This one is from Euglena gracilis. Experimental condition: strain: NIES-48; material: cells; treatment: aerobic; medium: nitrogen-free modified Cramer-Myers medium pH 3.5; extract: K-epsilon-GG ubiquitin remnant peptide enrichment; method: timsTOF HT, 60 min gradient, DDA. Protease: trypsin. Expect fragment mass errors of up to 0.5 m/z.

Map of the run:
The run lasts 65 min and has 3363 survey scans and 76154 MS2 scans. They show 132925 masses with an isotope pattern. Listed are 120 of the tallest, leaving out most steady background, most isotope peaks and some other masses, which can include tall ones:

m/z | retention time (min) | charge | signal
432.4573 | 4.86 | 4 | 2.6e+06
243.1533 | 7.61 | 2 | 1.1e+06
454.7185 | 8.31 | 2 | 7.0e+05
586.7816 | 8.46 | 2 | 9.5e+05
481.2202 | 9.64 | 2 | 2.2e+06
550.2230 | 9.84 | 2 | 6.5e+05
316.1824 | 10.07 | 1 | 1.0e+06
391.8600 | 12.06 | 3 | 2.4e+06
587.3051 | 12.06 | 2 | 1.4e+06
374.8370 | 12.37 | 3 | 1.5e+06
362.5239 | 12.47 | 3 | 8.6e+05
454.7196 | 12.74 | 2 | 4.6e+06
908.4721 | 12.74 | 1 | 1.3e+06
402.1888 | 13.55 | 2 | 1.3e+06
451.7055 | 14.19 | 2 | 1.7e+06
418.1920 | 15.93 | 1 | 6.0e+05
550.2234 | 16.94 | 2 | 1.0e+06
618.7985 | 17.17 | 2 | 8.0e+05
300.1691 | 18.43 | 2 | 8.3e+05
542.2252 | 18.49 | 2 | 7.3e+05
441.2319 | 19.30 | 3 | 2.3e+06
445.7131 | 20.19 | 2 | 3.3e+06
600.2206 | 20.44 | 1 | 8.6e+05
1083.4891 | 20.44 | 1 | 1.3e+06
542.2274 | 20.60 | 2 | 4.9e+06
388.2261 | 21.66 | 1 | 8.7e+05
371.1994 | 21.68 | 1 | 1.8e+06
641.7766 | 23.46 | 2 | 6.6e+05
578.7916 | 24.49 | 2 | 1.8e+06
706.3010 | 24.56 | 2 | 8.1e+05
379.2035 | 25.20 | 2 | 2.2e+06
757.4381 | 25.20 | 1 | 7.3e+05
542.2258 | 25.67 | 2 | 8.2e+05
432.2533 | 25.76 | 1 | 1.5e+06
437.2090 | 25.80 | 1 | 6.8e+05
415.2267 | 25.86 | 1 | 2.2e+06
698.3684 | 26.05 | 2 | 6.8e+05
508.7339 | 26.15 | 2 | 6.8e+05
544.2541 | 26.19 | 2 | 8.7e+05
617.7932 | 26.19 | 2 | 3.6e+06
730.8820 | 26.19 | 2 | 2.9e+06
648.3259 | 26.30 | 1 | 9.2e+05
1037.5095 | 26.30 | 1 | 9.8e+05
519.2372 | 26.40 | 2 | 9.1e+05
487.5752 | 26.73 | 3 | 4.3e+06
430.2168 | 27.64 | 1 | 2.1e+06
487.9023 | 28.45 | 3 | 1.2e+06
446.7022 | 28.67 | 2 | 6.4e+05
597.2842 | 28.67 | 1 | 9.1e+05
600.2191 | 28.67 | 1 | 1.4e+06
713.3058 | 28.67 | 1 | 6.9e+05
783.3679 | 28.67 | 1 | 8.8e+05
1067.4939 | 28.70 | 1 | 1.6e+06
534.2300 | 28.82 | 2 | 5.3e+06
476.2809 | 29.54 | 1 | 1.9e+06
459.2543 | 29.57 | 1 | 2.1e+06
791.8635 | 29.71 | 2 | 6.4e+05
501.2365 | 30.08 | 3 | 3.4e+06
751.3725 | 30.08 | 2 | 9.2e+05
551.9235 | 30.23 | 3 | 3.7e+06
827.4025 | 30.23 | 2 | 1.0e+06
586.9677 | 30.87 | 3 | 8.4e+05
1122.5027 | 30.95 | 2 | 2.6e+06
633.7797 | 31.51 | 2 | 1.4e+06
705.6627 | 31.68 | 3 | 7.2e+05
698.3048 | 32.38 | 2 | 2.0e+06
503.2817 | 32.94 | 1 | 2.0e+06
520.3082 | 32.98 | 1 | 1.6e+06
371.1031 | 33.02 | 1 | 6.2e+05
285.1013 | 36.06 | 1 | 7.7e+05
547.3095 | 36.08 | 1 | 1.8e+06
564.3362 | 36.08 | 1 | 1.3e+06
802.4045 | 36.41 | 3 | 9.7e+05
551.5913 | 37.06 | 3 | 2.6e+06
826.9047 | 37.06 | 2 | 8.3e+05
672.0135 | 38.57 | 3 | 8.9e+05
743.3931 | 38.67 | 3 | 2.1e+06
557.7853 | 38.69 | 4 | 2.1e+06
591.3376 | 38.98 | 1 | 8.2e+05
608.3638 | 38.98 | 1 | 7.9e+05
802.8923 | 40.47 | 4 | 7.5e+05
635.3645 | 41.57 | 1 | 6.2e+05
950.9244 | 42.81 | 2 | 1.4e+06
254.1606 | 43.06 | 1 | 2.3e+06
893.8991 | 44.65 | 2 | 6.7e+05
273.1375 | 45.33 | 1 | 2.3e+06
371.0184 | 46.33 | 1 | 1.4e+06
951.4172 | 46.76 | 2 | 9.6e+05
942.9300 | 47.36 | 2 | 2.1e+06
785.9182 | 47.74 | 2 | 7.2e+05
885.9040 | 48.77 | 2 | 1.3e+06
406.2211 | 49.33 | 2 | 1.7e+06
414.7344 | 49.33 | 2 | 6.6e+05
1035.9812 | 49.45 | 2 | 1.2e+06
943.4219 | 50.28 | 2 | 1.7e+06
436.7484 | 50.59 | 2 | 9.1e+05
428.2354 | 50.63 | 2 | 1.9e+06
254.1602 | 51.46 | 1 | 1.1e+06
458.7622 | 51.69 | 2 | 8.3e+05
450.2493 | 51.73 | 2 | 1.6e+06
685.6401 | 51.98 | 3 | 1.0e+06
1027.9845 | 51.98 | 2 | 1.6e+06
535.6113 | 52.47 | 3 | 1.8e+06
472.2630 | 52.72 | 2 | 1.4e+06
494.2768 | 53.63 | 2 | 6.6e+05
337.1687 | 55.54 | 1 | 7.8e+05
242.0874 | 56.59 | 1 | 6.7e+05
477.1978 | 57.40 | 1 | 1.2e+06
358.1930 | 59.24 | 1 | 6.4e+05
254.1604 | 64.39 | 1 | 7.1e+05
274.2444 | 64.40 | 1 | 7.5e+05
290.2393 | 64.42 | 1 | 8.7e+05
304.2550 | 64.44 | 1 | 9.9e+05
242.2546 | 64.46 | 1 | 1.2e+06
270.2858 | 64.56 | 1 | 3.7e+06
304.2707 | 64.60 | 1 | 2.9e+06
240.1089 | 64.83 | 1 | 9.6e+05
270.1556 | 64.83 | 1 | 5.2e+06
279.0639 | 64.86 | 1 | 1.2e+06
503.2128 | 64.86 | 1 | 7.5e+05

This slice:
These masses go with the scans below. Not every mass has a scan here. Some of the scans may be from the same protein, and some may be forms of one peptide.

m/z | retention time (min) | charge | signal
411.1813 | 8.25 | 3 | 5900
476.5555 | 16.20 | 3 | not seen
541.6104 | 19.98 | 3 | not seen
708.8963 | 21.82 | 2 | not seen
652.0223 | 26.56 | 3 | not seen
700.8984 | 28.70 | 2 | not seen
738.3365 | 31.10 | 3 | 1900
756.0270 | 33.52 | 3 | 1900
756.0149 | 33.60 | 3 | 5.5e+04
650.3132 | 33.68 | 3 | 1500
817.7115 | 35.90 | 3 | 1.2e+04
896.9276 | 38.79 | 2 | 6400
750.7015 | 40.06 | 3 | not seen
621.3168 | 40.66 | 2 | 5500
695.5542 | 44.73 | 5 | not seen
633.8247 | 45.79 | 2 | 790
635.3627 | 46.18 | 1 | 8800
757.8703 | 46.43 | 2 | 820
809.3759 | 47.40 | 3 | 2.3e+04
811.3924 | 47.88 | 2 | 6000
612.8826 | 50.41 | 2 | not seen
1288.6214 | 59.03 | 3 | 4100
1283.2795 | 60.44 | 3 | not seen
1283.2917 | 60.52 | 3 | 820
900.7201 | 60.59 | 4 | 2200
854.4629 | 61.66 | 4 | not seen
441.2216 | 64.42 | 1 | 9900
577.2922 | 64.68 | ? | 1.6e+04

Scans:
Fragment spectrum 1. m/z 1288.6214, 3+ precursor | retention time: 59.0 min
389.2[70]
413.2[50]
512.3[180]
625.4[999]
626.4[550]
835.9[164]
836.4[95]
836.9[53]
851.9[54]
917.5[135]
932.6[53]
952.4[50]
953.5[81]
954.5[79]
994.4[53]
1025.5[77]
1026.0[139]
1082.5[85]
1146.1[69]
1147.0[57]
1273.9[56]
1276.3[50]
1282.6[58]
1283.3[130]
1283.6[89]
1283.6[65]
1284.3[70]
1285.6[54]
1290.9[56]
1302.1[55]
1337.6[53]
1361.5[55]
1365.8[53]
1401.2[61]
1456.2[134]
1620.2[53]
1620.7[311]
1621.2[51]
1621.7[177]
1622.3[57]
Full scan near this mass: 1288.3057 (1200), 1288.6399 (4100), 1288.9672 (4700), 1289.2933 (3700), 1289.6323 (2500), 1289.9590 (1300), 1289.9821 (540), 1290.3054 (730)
Peak assignments: 389.2: y3, 952.4: y8, 835.9: y14²⁺, 1620.2: y28²⁺, 512.3: b5, 625.4: b6, 932.6: b9, 1146.1: b21²⁺, 1276.3: b23-H2O²⁺, 1622.3: b29-H2O²⁺
Best candidate: ALVDLLPPIDVIENDPYNSDPYDTELM[Oxidation]SDDVLEK
Posterior probability: 0.60
Alternative assignments: something unlisted - 0.40

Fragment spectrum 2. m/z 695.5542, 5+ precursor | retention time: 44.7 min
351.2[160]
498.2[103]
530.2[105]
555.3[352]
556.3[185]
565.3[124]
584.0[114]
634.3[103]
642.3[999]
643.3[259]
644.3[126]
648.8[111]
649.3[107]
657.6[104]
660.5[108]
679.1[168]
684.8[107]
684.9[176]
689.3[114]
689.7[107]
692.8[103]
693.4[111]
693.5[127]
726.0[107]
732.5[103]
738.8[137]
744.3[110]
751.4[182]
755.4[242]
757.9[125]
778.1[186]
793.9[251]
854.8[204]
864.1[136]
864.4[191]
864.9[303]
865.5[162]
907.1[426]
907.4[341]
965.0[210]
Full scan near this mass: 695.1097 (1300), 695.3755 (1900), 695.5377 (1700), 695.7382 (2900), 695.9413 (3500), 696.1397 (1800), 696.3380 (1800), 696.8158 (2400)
Peak assignments: 351.2: y3, 498.2: y4, 555.3: y5, 642.3: y6, 755.4: y7, 757.9: y14²⁺, 907.1: b24³⁺, 643.3: y6 iso1
Best candidate: IQEHAGSYTNVYIKQVKTGITEEEISGFFGK
Posterior probability: 0.90

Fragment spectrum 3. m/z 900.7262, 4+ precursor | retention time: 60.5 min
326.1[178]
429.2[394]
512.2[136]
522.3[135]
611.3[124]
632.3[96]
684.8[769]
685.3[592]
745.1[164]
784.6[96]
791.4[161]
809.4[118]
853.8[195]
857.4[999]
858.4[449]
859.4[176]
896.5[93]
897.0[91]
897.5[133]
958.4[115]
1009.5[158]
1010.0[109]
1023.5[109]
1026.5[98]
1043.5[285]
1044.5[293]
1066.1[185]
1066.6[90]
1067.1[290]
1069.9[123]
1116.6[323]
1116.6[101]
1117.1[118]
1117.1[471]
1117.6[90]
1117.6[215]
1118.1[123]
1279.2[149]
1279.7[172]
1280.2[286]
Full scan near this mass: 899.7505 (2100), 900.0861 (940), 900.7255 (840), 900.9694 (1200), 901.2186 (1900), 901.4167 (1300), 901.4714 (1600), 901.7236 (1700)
Peak assignments: 857.4: y7, 429.2: y7²⁺, 1043.5: y8, 522.3: y8²⁺, 685.3: y11²⁺, 1023.5: y27³⁺, 632.3: b6, 611.3: b12²⁺, 1009.5: b19²⁺, 1066.1: b20²⁺, 1117.1: b21²⁺, 745.1: b21³⁺, 1279.7: b24²⁺, 512.2: y4-H2O, 896.5: p-H2O⁴⁺, 858.4: y7 iso1
Best candidate: TLGNFVKATFAALSKTYGFLTPDLWPETHFVK
Posterior probability: 0.90

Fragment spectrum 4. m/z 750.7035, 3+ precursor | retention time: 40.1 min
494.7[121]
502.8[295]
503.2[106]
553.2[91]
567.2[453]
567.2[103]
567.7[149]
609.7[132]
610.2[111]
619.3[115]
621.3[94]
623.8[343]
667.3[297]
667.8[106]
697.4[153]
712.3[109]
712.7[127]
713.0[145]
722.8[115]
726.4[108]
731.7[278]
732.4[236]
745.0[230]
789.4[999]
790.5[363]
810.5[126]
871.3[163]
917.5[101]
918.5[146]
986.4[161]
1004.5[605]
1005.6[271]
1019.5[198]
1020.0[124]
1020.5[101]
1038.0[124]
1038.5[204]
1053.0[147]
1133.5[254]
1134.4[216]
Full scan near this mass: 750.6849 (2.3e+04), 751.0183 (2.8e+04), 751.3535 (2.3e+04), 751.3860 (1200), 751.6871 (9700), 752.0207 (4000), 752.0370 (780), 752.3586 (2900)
Peak assignments: 619.3: y4, 732.4: y5, 789.4: y6, 917.5: y7, 1004.5: y8, 502.8: y8²⁺, 1019.5: y16²⁺, 712.7: y17³⁺, 871.3: b7, 986.4: b8, 1133.5: b9, 567.2: b9²⁺, 623.8: b10²⁺, 667.3: b11²⁺, 1053.0: b17²⁺, 745.0: p-H2O³⁺, 790.5: y6 iso1, 1005.6: y8 iso1, 1134.4: b9 iso1
Best candidate: DPYQEHTDFLSQGLK[GG]MVK
Posterior probability: 0.99

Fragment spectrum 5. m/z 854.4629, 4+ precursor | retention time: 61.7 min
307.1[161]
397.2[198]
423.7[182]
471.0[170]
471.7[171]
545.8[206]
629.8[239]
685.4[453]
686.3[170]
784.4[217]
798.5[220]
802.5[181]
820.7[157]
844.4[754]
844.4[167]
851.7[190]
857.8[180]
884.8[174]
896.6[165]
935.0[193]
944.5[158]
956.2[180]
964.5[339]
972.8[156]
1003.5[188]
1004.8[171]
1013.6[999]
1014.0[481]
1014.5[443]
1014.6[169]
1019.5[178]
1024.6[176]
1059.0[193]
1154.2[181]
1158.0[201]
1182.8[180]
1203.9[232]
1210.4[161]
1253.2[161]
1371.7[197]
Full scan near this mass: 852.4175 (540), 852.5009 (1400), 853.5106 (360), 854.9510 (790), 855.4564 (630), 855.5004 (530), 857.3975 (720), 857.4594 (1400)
Peak assignments: 685.4: y6, 798.5: y7, 1024.6: y9, 964.5: y17²⁺, 1013.6: y18²⁺, 844.4: b7, 471.7: b8²⁺, 1371.7: b12-H2O, 686.3: y6 iso1
Best candidate: TNERPVFPFTSIVGQEEMKLSLILNVIDPK
Posterior probability: 0.90

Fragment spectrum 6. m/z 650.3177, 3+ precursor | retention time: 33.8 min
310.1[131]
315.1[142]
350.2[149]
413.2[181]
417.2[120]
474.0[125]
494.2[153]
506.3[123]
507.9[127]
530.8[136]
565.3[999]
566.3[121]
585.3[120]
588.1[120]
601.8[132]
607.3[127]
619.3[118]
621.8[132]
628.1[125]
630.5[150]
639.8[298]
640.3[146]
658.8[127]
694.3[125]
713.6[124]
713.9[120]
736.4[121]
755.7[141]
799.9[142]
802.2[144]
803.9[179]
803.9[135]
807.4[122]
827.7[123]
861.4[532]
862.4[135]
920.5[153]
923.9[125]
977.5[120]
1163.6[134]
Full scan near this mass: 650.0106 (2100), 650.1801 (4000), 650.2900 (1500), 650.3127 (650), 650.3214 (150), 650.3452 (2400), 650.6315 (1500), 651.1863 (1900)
Peak assignments: 494.2: y4, 565.3: y5, 807.4: y6, 920.5: y7, 977.5: y8, 1163.6: y10, 639.8: y11²⁺, 803.9: y14²⁺, 861.4: y15²⁺, 506.3: b10-H2O²⁺, 315.1: a3, 566.3: y5 iso1
Best candidate: NLDDNVDDAGLK[GG]AAFEK
Posterior probability: 0.98

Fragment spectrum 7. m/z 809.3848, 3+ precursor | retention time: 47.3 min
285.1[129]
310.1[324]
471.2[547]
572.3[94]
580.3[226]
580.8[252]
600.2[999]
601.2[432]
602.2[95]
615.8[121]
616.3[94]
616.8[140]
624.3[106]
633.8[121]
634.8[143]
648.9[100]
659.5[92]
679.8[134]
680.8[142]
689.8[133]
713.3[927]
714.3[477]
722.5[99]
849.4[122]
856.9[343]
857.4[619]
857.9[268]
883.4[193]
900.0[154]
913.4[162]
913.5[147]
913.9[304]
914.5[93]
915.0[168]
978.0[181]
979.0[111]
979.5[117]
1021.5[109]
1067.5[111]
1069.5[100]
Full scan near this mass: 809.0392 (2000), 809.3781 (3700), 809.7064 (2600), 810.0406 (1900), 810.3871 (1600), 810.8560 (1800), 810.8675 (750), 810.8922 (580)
Peak assignments: none
Best candidate: unassigned

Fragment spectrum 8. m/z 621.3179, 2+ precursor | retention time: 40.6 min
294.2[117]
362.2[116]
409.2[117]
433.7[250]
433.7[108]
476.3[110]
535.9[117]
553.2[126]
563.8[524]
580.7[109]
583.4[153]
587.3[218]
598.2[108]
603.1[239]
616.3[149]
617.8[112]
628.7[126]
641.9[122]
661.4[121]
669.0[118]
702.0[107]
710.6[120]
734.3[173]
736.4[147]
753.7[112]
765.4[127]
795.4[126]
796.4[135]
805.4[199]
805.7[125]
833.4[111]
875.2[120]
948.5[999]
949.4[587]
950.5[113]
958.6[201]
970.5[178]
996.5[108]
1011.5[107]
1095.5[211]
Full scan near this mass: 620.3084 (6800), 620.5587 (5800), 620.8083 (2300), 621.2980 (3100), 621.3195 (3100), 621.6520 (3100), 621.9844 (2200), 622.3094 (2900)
Peak assignments: 294.2: y2, 409.2: y3, 970.5: y8, 563.8: y9²⁺, 587.3: b5, 734.3: b6, 833.4: b7, 948.5: b8, 1095.5: b9, 805.4: a7, 949.4: b8 iso1
Best candidate: DRPFAFVDFK
Posterior probability: 0.99

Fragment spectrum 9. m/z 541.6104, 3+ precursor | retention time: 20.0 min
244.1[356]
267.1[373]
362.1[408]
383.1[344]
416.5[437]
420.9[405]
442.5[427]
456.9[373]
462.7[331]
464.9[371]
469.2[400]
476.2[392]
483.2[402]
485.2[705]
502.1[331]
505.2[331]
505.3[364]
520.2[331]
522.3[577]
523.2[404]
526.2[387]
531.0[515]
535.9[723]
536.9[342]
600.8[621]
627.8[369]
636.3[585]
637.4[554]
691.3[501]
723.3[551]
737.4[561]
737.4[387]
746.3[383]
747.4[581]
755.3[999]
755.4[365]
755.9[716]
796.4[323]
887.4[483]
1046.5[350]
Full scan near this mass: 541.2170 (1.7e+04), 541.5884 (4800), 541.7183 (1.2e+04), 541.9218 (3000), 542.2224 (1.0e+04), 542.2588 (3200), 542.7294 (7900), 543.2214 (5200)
Peak assignments: 522.3: y4, 636.3: y5, 737.4: y6, 691.3: y12²⁺, 755.3: y13²⁺, 723.3: b7, 362.1: b7²⁺, 600.8: b11²⁺, 535.9: p-H2O³⁺
Best candidate: IQEHAGSYTNVYIK
Posterior probability: 0.99

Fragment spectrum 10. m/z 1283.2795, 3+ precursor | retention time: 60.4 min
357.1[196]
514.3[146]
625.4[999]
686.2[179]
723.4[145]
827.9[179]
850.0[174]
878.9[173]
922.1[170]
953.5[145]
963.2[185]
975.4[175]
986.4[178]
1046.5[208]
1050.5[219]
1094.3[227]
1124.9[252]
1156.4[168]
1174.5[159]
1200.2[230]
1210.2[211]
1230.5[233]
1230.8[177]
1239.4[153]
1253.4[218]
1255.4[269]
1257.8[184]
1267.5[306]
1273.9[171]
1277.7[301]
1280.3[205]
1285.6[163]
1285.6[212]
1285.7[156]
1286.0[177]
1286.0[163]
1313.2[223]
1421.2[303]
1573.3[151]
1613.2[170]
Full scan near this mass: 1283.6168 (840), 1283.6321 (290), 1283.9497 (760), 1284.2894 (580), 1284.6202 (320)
Peak assignments: 827.9: y14²⁺, 986.4: y17²⁺, 1230.5: y21²⁺, 625.4: b6, 1285.6: b23²⁺, 1277.7: p-H2O³⁺
Best candidate: ALVDLLPPIDVIENDPYNSDPYDTELMSDDVLEK
Posterior probability: 0.60
Alternative assignments: something unlisted - 0.40

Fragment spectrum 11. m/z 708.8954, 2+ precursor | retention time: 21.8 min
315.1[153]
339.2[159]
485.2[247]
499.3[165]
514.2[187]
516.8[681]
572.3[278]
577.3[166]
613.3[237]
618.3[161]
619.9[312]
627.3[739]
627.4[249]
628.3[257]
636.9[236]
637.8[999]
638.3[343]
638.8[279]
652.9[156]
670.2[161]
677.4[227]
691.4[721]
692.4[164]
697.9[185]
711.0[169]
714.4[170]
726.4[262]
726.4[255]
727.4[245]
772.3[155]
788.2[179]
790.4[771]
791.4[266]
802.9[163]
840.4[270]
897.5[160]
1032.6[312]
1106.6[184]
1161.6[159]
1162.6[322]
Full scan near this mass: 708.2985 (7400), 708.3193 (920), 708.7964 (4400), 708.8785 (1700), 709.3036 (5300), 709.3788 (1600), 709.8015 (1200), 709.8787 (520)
Peak assignments: 577.3: y5, 691.4: y6, 790.4: y7, 1032.6: y8, 516.8: y8²⁺, 1161.6: y9, 637.8: y10²⁺, 627.3: b5, 726.4: b6, 840.4: b7, 897.5: b8, 692.4: y6 iso1, 791.4: y7 iso1
Best candidate: AAIEK[GG]VNGM[Oxidation]LLK
Posterior probability: 0.99

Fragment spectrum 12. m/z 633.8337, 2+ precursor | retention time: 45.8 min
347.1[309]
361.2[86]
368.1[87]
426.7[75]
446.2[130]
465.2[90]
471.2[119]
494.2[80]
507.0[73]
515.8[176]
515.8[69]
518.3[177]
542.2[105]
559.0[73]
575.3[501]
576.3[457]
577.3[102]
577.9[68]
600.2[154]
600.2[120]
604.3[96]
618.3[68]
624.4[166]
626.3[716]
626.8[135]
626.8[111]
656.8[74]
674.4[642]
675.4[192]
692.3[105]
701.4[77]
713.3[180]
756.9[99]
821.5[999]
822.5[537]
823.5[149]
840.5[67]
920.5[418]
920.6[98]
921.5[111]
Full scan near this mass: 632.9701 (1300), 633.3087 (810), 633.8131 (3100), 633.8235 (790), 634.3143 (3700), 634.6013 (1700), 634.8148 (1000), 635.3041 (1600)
Peak assignments: 518.3: y4, 575.3: y5, 674.4: y6, 821.5: y7, 920.5: y8, 347.1: b3, 446.2: b4, 692.3: b6, 675.4: y6 iso1, 822.5: y7 iso1
Best candidate: SMQVFVGPFVR
Posterior probability: 0.99

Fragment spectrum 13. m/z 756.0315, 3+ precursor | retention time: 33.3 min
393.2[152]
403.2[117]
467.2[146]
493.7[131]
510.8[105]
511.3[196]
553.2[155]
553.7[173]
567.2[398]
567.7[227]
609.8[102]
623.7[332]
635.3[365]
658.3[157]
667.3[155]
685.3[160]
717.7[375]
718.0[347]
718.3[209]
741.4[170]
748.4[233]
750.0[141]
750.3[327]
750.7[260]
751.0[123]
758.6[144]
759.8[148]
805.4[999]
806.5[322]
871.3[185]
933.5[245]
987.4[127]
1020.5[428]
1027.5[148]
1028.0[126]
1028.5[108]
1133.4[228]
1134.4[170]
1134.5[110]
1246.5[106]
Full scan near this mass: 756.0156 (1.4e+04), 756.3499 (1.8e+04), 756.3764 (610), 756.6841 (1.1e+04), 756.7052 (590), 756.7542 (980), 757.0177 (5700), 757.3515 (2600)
Compared with scan 4, the neutral mass is about 15.98 Da heavier. The peaks in common include that scan's b7, b9, b10²⁺ and b11²⁺. Moved by the same mass: scan 4's y4 to 635.3, y5 to 748.4, y6 to 805.4, y7 to 933.5, y8 to 1020.5.
Peak assignments: 393.2: y3, 635.3: y4, 748.4: y5, 805.4: y6, 403.2: y6²⁺, 933.5: y7, 467.2: y7²⁺, 1020.5: y8, 510.8: y8²⁺, 1027.5: y16²⁺, 717.7: y17³⁺, 871.3: b7, 1133.4: b9, 1246.5: b10, 623.7: b10²⁺, 667.3: b11²⁺, 759.8: b13²⁺, 658.3: b11-H2O²⁺, 567.2: b9²⁺ or y9²⁺, 750.3: p-H2O³⁺, 806.5: y6 iso1, 1134.4: b9 iso1
Best candidate: DPYQEHTDFLSQGLK[GG]M[Oxidation]VK
Posterior probability: 0.99

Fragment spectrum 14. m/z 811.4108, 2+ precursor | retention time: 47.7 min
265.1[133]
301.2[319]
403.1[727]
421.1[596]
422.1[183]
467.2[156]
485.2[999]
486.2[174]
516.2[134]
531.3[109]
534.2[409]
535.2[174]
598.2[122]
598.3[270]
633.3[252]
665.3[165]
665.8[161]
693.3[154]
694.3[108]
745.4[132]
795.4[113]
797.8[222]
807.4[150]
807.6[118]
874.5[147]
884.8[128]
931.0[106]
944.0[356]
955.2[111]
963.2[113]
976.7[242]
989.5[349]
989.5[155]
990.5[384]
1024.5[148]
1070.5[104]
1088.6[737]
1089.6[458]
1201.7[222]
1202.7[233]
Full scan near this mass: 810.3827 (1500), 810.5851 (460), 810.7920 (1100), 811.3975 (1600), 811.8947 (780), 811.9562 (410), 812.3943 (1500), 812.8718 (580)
Peak assignments: 301.2: y3, 485.2: y5, 598.3: y6, 745.4: y7, 874.5: y8, 989.5: y9, 1088.6: y10, 1201.7: y11, 665.3: y12²⁺, 421.1: b3, 534.2: b4, 633.3: b5, 1024.5: b8, 467.2: y5-H2O, 1070.5: y10-H2O, 403.1: b3-H2O, 516.2: b4-H2O, 265.1: a2, 422.1: b3 iso1, 486.2: y5 iso1, 535.2: b4 iso1, 1089.6: y10 iso1
Best candidate: EYQIVDEFLPSPGK
Posterior probability: 0.99

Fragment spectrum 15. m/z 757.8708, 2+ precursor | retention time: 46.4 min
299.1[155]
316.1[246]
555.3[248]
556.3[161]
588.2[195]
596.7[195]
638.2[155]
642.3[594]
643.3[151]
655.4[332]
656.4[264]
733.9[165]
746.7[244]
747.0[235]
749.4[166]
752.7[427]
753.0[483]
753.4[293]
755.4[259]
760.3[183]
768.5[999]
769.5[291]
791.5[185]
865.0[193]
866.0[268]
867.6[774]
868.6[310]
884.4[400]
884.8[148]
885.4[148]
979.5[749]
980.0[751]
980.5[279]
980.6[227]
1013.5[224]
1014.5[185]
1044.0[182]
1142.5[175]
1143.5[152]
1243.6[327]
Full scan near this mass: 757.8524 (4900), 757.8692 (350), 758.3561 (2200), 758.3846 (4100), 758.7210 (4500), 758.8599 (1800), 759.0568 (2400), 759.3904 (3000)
Relative to scan 2, the neutral mass is about 1959.01 Da lighter. The peaks in common include scan 2's y5, y6 and y7.
Peak assignments: 555.3: y5, 642.3: y6, 755.4: y7, 884.4: y8, 1013.5: y9, 1142.5: y10, 1243.6: y11, 760.3: b7, 643.3: y6 iso1, 1143.5: y10 iso1
Best candidate: TGITEEEISGFFGK
Posterior probability: 0.99

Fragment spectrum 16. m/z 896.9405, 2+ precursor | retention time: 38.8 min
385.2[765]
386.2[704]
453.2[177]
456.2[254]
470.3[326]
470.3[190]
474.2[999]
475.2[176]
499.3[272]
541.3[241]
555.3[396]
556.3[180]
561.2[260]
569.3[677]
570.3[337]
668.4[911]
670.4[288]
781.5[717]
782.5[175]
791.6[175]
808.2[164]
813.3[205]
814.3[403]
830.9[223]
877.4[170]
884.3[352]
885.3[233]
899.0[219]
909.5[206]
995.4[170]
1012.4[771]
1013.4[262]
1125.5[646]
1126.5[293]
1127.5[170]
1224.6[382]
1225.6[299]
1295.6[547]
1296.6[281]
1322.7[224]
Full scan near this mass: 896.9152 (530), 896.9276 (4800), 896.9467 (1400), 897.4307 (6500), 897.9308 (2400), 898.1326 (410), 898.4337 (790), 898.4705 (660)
Peak assignments: 474.2: y4, 561.2: y5, 813.3: y7, 884.3: y8, 1012.4: y9, 1125.5: y10, 1224.6: y11, 1295.6: y12, 385.2: b4, 569.3: b6, 668.4: b7, 781.5: b8, 909.5: b9, 456.2: y4-H2O, 995.4: y9-NH3, 470.3: a5, 541.3: a6, 475.2: y4 iso1, 570.3: b6 iso1, 782.5: b8 iso1, 885.3: y8 iso1, 1013.4: y9 iso1, 1126.5: y10 iso1, 1225.6: y11 iso1, 1296.6: y12 iso1
Best candidate: IAEALAVLQAHDSPDQD
Posterior probability: 0.99

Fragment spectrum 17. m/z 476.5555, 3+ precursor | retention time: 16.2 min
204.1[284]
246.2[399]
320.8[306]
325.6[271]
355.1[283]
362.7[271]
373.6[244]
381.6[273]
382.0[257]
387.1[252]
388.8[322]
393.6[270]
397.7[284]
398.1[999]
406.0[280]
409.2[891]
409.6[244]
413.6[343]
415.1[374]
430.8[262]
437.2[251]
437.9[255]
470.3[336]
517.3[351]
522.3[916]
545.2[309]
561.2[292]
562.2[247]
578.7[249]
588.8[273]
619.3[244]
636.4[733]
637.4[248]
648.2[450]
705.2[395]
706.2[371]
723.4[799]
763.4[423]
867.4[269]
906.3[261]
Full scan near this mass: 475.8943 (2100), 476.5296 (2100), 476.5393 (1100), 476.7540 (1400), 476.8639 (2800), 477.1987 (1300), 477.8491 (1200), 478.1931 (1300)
Peak assignments: 246.2: y2, 409.2: y3, 522.3: y4, 636.4: y5, 723.4: y6, 362.7: y6²⁺, 867.4: y8, 398.1: b3, 561.2: b4, 648.2: b5, 705.2: b6, 906.3: b8, 619.3: y5-NH3, 637.4: y5 iso1
Best candidate: MHEYSGSNLYVK
Posterior probability: 0.99

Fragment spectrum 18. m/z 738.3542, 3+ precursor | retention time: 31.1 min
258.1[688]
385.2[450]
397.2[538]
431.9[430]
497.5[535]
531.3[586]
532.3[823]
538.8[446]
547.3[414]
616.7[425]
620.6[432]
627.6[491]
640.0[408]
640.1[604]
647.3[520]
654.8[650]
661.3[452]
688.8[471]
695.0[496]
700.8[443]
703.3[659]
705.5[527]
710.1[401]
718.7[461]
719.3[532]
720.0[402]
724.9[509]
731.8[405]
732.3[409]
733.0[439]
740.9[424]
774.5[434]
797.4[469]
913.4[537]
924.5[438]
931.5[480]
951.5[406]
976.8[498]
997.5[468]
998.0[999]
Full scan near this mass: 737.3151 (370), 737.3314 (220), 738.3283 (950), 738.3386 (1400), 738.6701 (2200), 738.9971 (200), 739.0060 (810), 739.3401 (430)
Peak assignments: 531.3: y5, 931.5: y8, 703.3: y12²⁺, 997.5: y17²⁺, 661.3: b6
Best candidate: GYGFVHFESEESAK[GG]AAIEK
Posterior probability: 0.80
Alternative assignments: GYGFVHFESEESAKAAIEK[GG] - 0.10

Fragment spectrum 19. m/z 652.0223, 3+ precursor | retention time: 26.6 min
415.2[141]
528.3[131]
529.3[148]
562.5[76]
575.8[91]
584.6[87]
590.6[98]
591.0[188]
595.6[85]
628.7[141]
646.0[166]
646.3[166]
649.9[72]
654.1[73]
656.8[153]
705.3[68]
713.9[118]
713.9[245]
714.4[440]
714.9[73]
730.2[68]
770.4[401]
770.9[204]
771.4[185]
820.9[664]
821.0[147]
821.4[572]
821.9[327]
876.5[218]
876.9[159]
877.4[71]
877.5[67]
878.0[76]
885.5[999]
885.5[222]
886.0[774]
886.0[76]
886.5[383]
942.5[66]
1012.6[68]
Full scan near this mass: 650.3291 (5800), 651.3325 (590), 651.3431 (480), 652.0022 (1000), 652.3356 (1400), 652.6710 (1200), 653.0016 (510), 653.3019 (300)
Peak assignments: 529.3: y5, 1012.6: y8, 575.8: y9²⁺, 656.8: y10²⁺, 714.4: y11²⁺, 770.4: y12²⁺, 820.9: y13²⁺, 885.5: y14²⁺, 591.0: y14³⁺, 628.7: y15³⁺, 415.2: b4, 528.3: b5, 942.5: b8, 876.5: y14-H2O²⁺, 646.3: p-H2O³⁺
Best candidate: ALETLNYHQIK[GG]GSPIR
Posterior probability: 0.99

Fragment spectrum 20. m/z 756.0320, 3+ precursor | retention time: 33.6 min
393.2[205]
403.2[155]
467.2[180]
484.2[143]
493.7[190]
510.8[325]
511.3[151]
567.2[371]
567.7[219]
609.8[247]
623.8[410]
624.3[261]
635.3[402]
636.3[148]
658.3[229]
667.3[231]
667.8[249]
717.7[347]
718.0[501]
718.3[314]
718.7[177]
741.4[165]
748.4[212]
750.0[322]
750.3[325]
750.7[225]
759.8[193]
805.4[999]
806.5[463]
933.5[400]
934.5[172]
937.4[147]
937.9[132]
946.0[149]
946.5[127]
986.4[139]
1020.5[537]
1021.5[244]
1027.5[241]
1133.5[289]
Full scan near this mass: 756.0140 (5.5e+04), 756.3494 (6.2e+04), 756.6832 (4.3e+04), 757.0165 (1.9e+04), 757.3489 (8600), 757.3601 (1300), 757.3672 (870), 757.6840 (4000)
Same precursor as scan 13 and at about the same time. Recurring here: that scan's y6, y6²⁺, y7, y7²⁺, y8, y8²⁺, y16²⁺ and y17³⁺.
Peak assignments: 393.2: y3, 635.3: y4, 748.4: y5, 805.4: y6, 403.2: y6²⁺, 933.5: y7, 467.2: y7²⁺, 1020.5: y8, 510.8: y8²⁺, 946.0: y15²⁺, 1027.5: y16²⁺, 718.0: y17³⁺, 986.4: b8, 1133.5: b9, 623.8: b10²⁺, 667.8: b11²⁺, 759.8: b13²⁺, 658.3: b11-H2O²⁺, 567.2: b9²⁺ or y9²⁺, 750.3: p-H2O³⁺, 636.3: y4 iso1, 806.5: y6 iso1, 934.5: y7 iso1, 1021.5: y8 iso1
Best candidate: DPYQEHTDFLSQGLK[GG]M[Oxidation]VK
Posterior probability: 0.99

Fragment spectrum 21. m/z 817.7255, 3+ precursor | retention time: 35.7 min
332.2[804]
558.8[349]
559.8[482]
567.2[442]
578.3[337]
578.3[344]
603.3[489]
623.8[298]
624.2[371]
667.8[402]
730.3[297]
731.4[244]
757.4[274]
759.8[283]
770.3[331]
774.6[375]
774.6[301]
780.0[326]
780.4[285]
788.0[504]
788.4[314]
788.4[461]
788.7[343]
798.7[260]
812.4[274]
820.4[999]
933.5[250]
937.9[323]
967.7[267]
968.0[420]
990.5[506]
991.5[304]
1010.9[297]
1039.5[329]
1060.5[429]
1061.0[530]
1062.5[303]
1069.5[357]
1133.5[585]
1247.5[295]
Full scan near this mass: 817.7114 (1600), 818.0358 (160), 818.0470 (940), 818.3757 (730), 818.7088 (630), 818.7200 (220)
Compared with scan 20, this peptide measures about 185.08 Da heavier. Recurring here: that scan's b9, b10²⁺, b11²⁺ and b13²⁺. Shifted by that mass, divided by the ion's charge: that scan's y3 to 578.3 (y4 here), y4 to 820.4 (y5 here), y5 to 933.5 (y6 here), y6 to 990.5 (y7 here), y7²⁺ to 559.8 (y8²⁺ here).
Peak assignments: 332.2: y2, 578.3: y4, 820.4: y5, 933.5: y6, 990.5: y7, 559.8: y8²⁺, 603.3: y9²⁺, 770.3: b6, 1133.5: b9, 567.2: b9²⁺, 624.2: b10²⁺, 667.8: b11²⁺, 759.8: b13²⁺, 937.9: b15²⁺, 1010.9: b16²⁺, 1061.0: b17²⁺, 788.4: b18³⁺, 991.5: y7 iso1
Best candidate: DPYQEHTDFLSQGLK[GG]M[Oxidation]VK[GG]A
Posterior probability: 0.90

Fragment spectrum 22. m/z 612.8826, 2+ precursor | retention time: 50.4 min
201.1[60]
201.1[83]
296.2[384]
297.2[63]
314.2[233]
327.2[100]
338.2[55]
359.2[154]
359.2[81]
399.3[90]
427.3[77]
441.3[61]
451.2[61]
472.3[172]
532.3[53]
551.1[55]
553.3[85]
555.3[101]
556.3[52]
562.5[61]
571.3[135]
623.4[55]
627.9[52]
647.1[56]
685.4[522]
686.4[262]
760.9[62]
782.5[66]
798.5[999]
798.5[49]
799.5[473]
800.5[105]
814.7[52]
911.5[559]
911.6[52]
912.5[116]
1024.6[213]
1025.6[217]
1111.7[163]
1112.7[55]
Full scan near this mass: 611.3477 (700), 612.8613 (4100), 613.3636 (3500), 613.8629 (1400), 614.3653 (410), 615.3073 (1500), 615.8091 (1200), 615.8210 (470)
Relative to scan 5, this peptide measures about 2190.07 Da lighter. The peaks in common include scan 5's y6, y7 and y9.
Peak assignments: 359.2: y3, 472.3: y4, 571.3: y5, 685.4: y6, 798.5: y7, 911.5: y8, 1024.6: y9, 1111.7: y10, 201.1: b2, 314.2: b3, 427.3: b4, 553.3: y5-H2O, 296.2: b3-H2O, 399.3: a4, 686.4: y6 iso1, 1112.7: y10 iso1
Best candidate: LSLILNVIDPK
Posterior probability: 0.99

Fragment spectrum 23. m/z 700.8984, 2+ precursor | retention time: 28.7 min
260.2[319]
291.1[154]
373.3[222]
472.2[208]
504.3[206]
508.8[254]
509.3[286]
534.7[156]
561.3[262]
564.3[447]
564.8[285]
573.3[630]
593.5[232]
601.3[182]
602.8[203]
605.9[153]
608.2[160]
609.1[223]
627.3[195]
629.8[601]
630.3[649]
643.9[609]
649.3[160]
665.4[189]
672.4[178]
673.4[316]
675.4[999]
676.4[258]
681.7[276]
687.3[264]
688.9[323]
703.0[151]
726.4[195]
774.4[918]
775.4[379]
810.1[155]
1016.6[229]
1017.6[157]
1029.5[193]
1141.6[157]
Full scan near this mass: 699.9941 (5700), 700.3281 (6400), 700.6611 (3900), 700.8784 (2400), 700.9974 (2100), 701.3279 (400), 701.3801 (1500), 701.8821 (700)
Relative to scan 11, this peptide measures about 15.99 Da lighter. Recurring here: that scan's b5 and b6. Moved by the same mass, divided by the ion's charge: that scan's y5 to 561.3, y6 to 675.4, y7 to 774.4, y8 to 1016.6, y8²⁺ to 509.3.
Peak assignments: 260.2: y2, 373.3: y3, 504.3: y4, 561.3: y5, 675.4: y6, 774.4: y7, 1016.6: y8, 509.3: y8²⁺, 573.3: y9²⁺, 630.3: y10²⁺, 665.4: y11²⁺, 627.3: b5, 726.4: b6, 1141.6: b10, 676.4: y6 iso1, 775.4: y7 iso1, 1017.6: y8 iso1
Best candidate: AAIEK[GG]VNGMLLK
Posterior probability: 0.99

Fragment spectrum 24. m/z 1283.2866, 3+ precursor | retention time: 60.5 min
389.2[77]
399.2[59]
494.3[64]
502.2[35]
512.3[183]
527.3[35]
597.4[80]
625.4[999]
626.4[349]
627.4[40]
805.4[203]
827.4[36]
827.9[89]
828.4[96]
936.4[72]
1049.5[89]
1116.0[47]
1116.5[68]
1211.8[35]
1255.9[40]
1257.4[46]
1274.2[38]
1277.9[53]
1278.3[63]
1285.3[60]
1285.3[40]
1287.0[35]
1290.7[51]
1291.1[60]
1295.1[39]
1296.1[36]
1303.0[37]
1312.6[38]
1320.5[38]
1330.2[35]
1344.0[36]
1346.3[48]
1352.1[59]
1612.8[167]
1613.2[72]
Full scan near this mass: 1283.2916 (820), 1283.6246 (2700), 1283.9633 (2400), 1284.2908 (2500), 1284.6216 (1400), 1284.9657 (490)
Peak assignments: 389.2: y3, 805.4: y7, 936.4: y8, 1049.5: y9, 828.4: y14²⁺, 1116.0: y19²⁺, 1295.1: y22²⁺, 399.2: b4, 512.3: b5, 625.4: b6, 1285.3: b23²⁺, 494.3: b5-H2O, 597.4: a6, 626.4: b6 iso1
Best candidate: ALVDLLPPIDVIENDPYNSDPYDTELMSDDVLEK
Posterior probability: 0.90

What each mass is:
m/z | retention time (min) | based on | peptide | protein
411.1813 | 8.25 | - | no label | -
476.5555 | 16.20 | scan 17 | MHEYSGSNLYVK | PABP1A
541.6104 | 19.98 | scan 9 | IQEHAGSYTNVYIK | PABP1A
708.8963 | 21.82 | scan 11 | AAIEK[GG]VNGM[Oxidation]LLK | PABP1A
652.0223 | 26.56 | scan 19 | ALETLNYHQIK[GG]GSPIR | PABP1A
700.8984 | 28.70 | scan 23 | AAIEK[GG]VNGMLLK | PABP1A
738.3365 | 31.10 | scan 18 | GYGFVHFESEESAK[GG]AAIEK (site uncertain) | PABP1A
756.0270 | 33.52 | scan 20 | DPYQEHTDFLSQGLK[GG]M[Oxidation]VK | Small ribosomal subunit protein uS5 (A0A7L5NZR6)
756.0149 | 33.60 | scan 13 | DPYQEHTDFLSQGLK[GG]M[Oxidation]VK | Small ribosomal subunit protein uS5 (A0A7L5NZR6)
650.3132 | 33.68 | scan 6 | NLDDNVDDAGLK[GG]AAFEK | PABP1A
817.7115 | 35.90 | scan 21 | DPYQEHTDFLSQGLK[GG]M[Oxidation]VK[GG]A | Small ribosomal subunit protein uS5 (A0A7L5NZR6)
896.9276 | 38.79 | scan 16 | IAEALAVLQAHDSPDQD | PABP1A
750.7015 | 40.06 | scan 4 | DPYQEHTDFLSQGLK[GG]MVK | Small ribosomal subunit protein uS5 (A0A7L5NZR6)
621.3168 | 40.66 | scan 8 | DRPFAFVDFK | PABP1A
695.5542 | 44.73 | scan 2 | IQEHAGSYTNVYIKQVKTGITEEEISGFFGK | PABP1A
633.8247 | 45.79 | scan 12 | SMQVFVGPFVR | PABP1A
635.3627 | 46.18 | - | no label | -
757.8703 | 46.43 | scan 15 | TGITEEEISGFFGK | PABP1A
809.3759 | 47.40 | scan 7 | no label | -
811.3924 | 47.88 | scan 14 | EYQIVDEFLPSPGK | Small ribosomal subunit protein uS5 (A0A7L5NZR6)
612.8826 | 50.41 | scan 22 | LSLILNVIDPK | chlI
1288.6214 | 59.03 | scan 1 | ALVDLLPPIDVIENDPYNSDPYDTELM[Oxidation]SDDVLEK (uncertain) | chlI, if the peptide is right
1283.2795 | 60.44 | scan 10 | ALVDLLPPIDVIENDPYNSDPYDTELMSDDVLEK (uncertain) | chlI, if the peptide is right
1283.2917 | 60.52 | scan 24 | ALVDLLPPIDVIENDPYNSDPYDTELMSDDVLEK | chlI
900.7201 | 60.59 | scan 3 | TLGNFVKATFAALSKTYGFLTPDLWPETHFVK | Small ribosomal subunit protein uS5 (A0A7L5NZR6)
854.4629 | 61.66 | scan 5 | TNERPVFPFTSIVGQEEMKLSLILNVIDPK | chlI
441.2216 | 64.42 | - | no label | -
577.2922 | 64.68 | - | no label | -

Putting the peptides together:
- Scans 2, 6, 8, 9, 11, 12, 15, 16, 17, 18, 19 and 23: 11 peptides of Polyadenylate-binding protein (PABP1A, A0AA51UB21, Euglena gracilis). These scans cover residues 68-83, 140-176, 181-211, 226-235, 289-317 and 603-619 of its 619 residues.
- Scans 3, 4, 13, 14, 20 and 21: 4 peptides of Small ribosomal subunit protein uS5 (A0A7L5NZR6, Euglena gracilis). These scans cover residues 63-76 and 207-257 of its 257 residues.
- Scans 5, 22 and 24: 3 peptides of Magnesium-chelatase subunit ChlI (chlI, P31205, Euglena gracilis). These scans cover residues 5-34 and 54-87 of its 348 residues. Scans 1 and 10 may belong here too.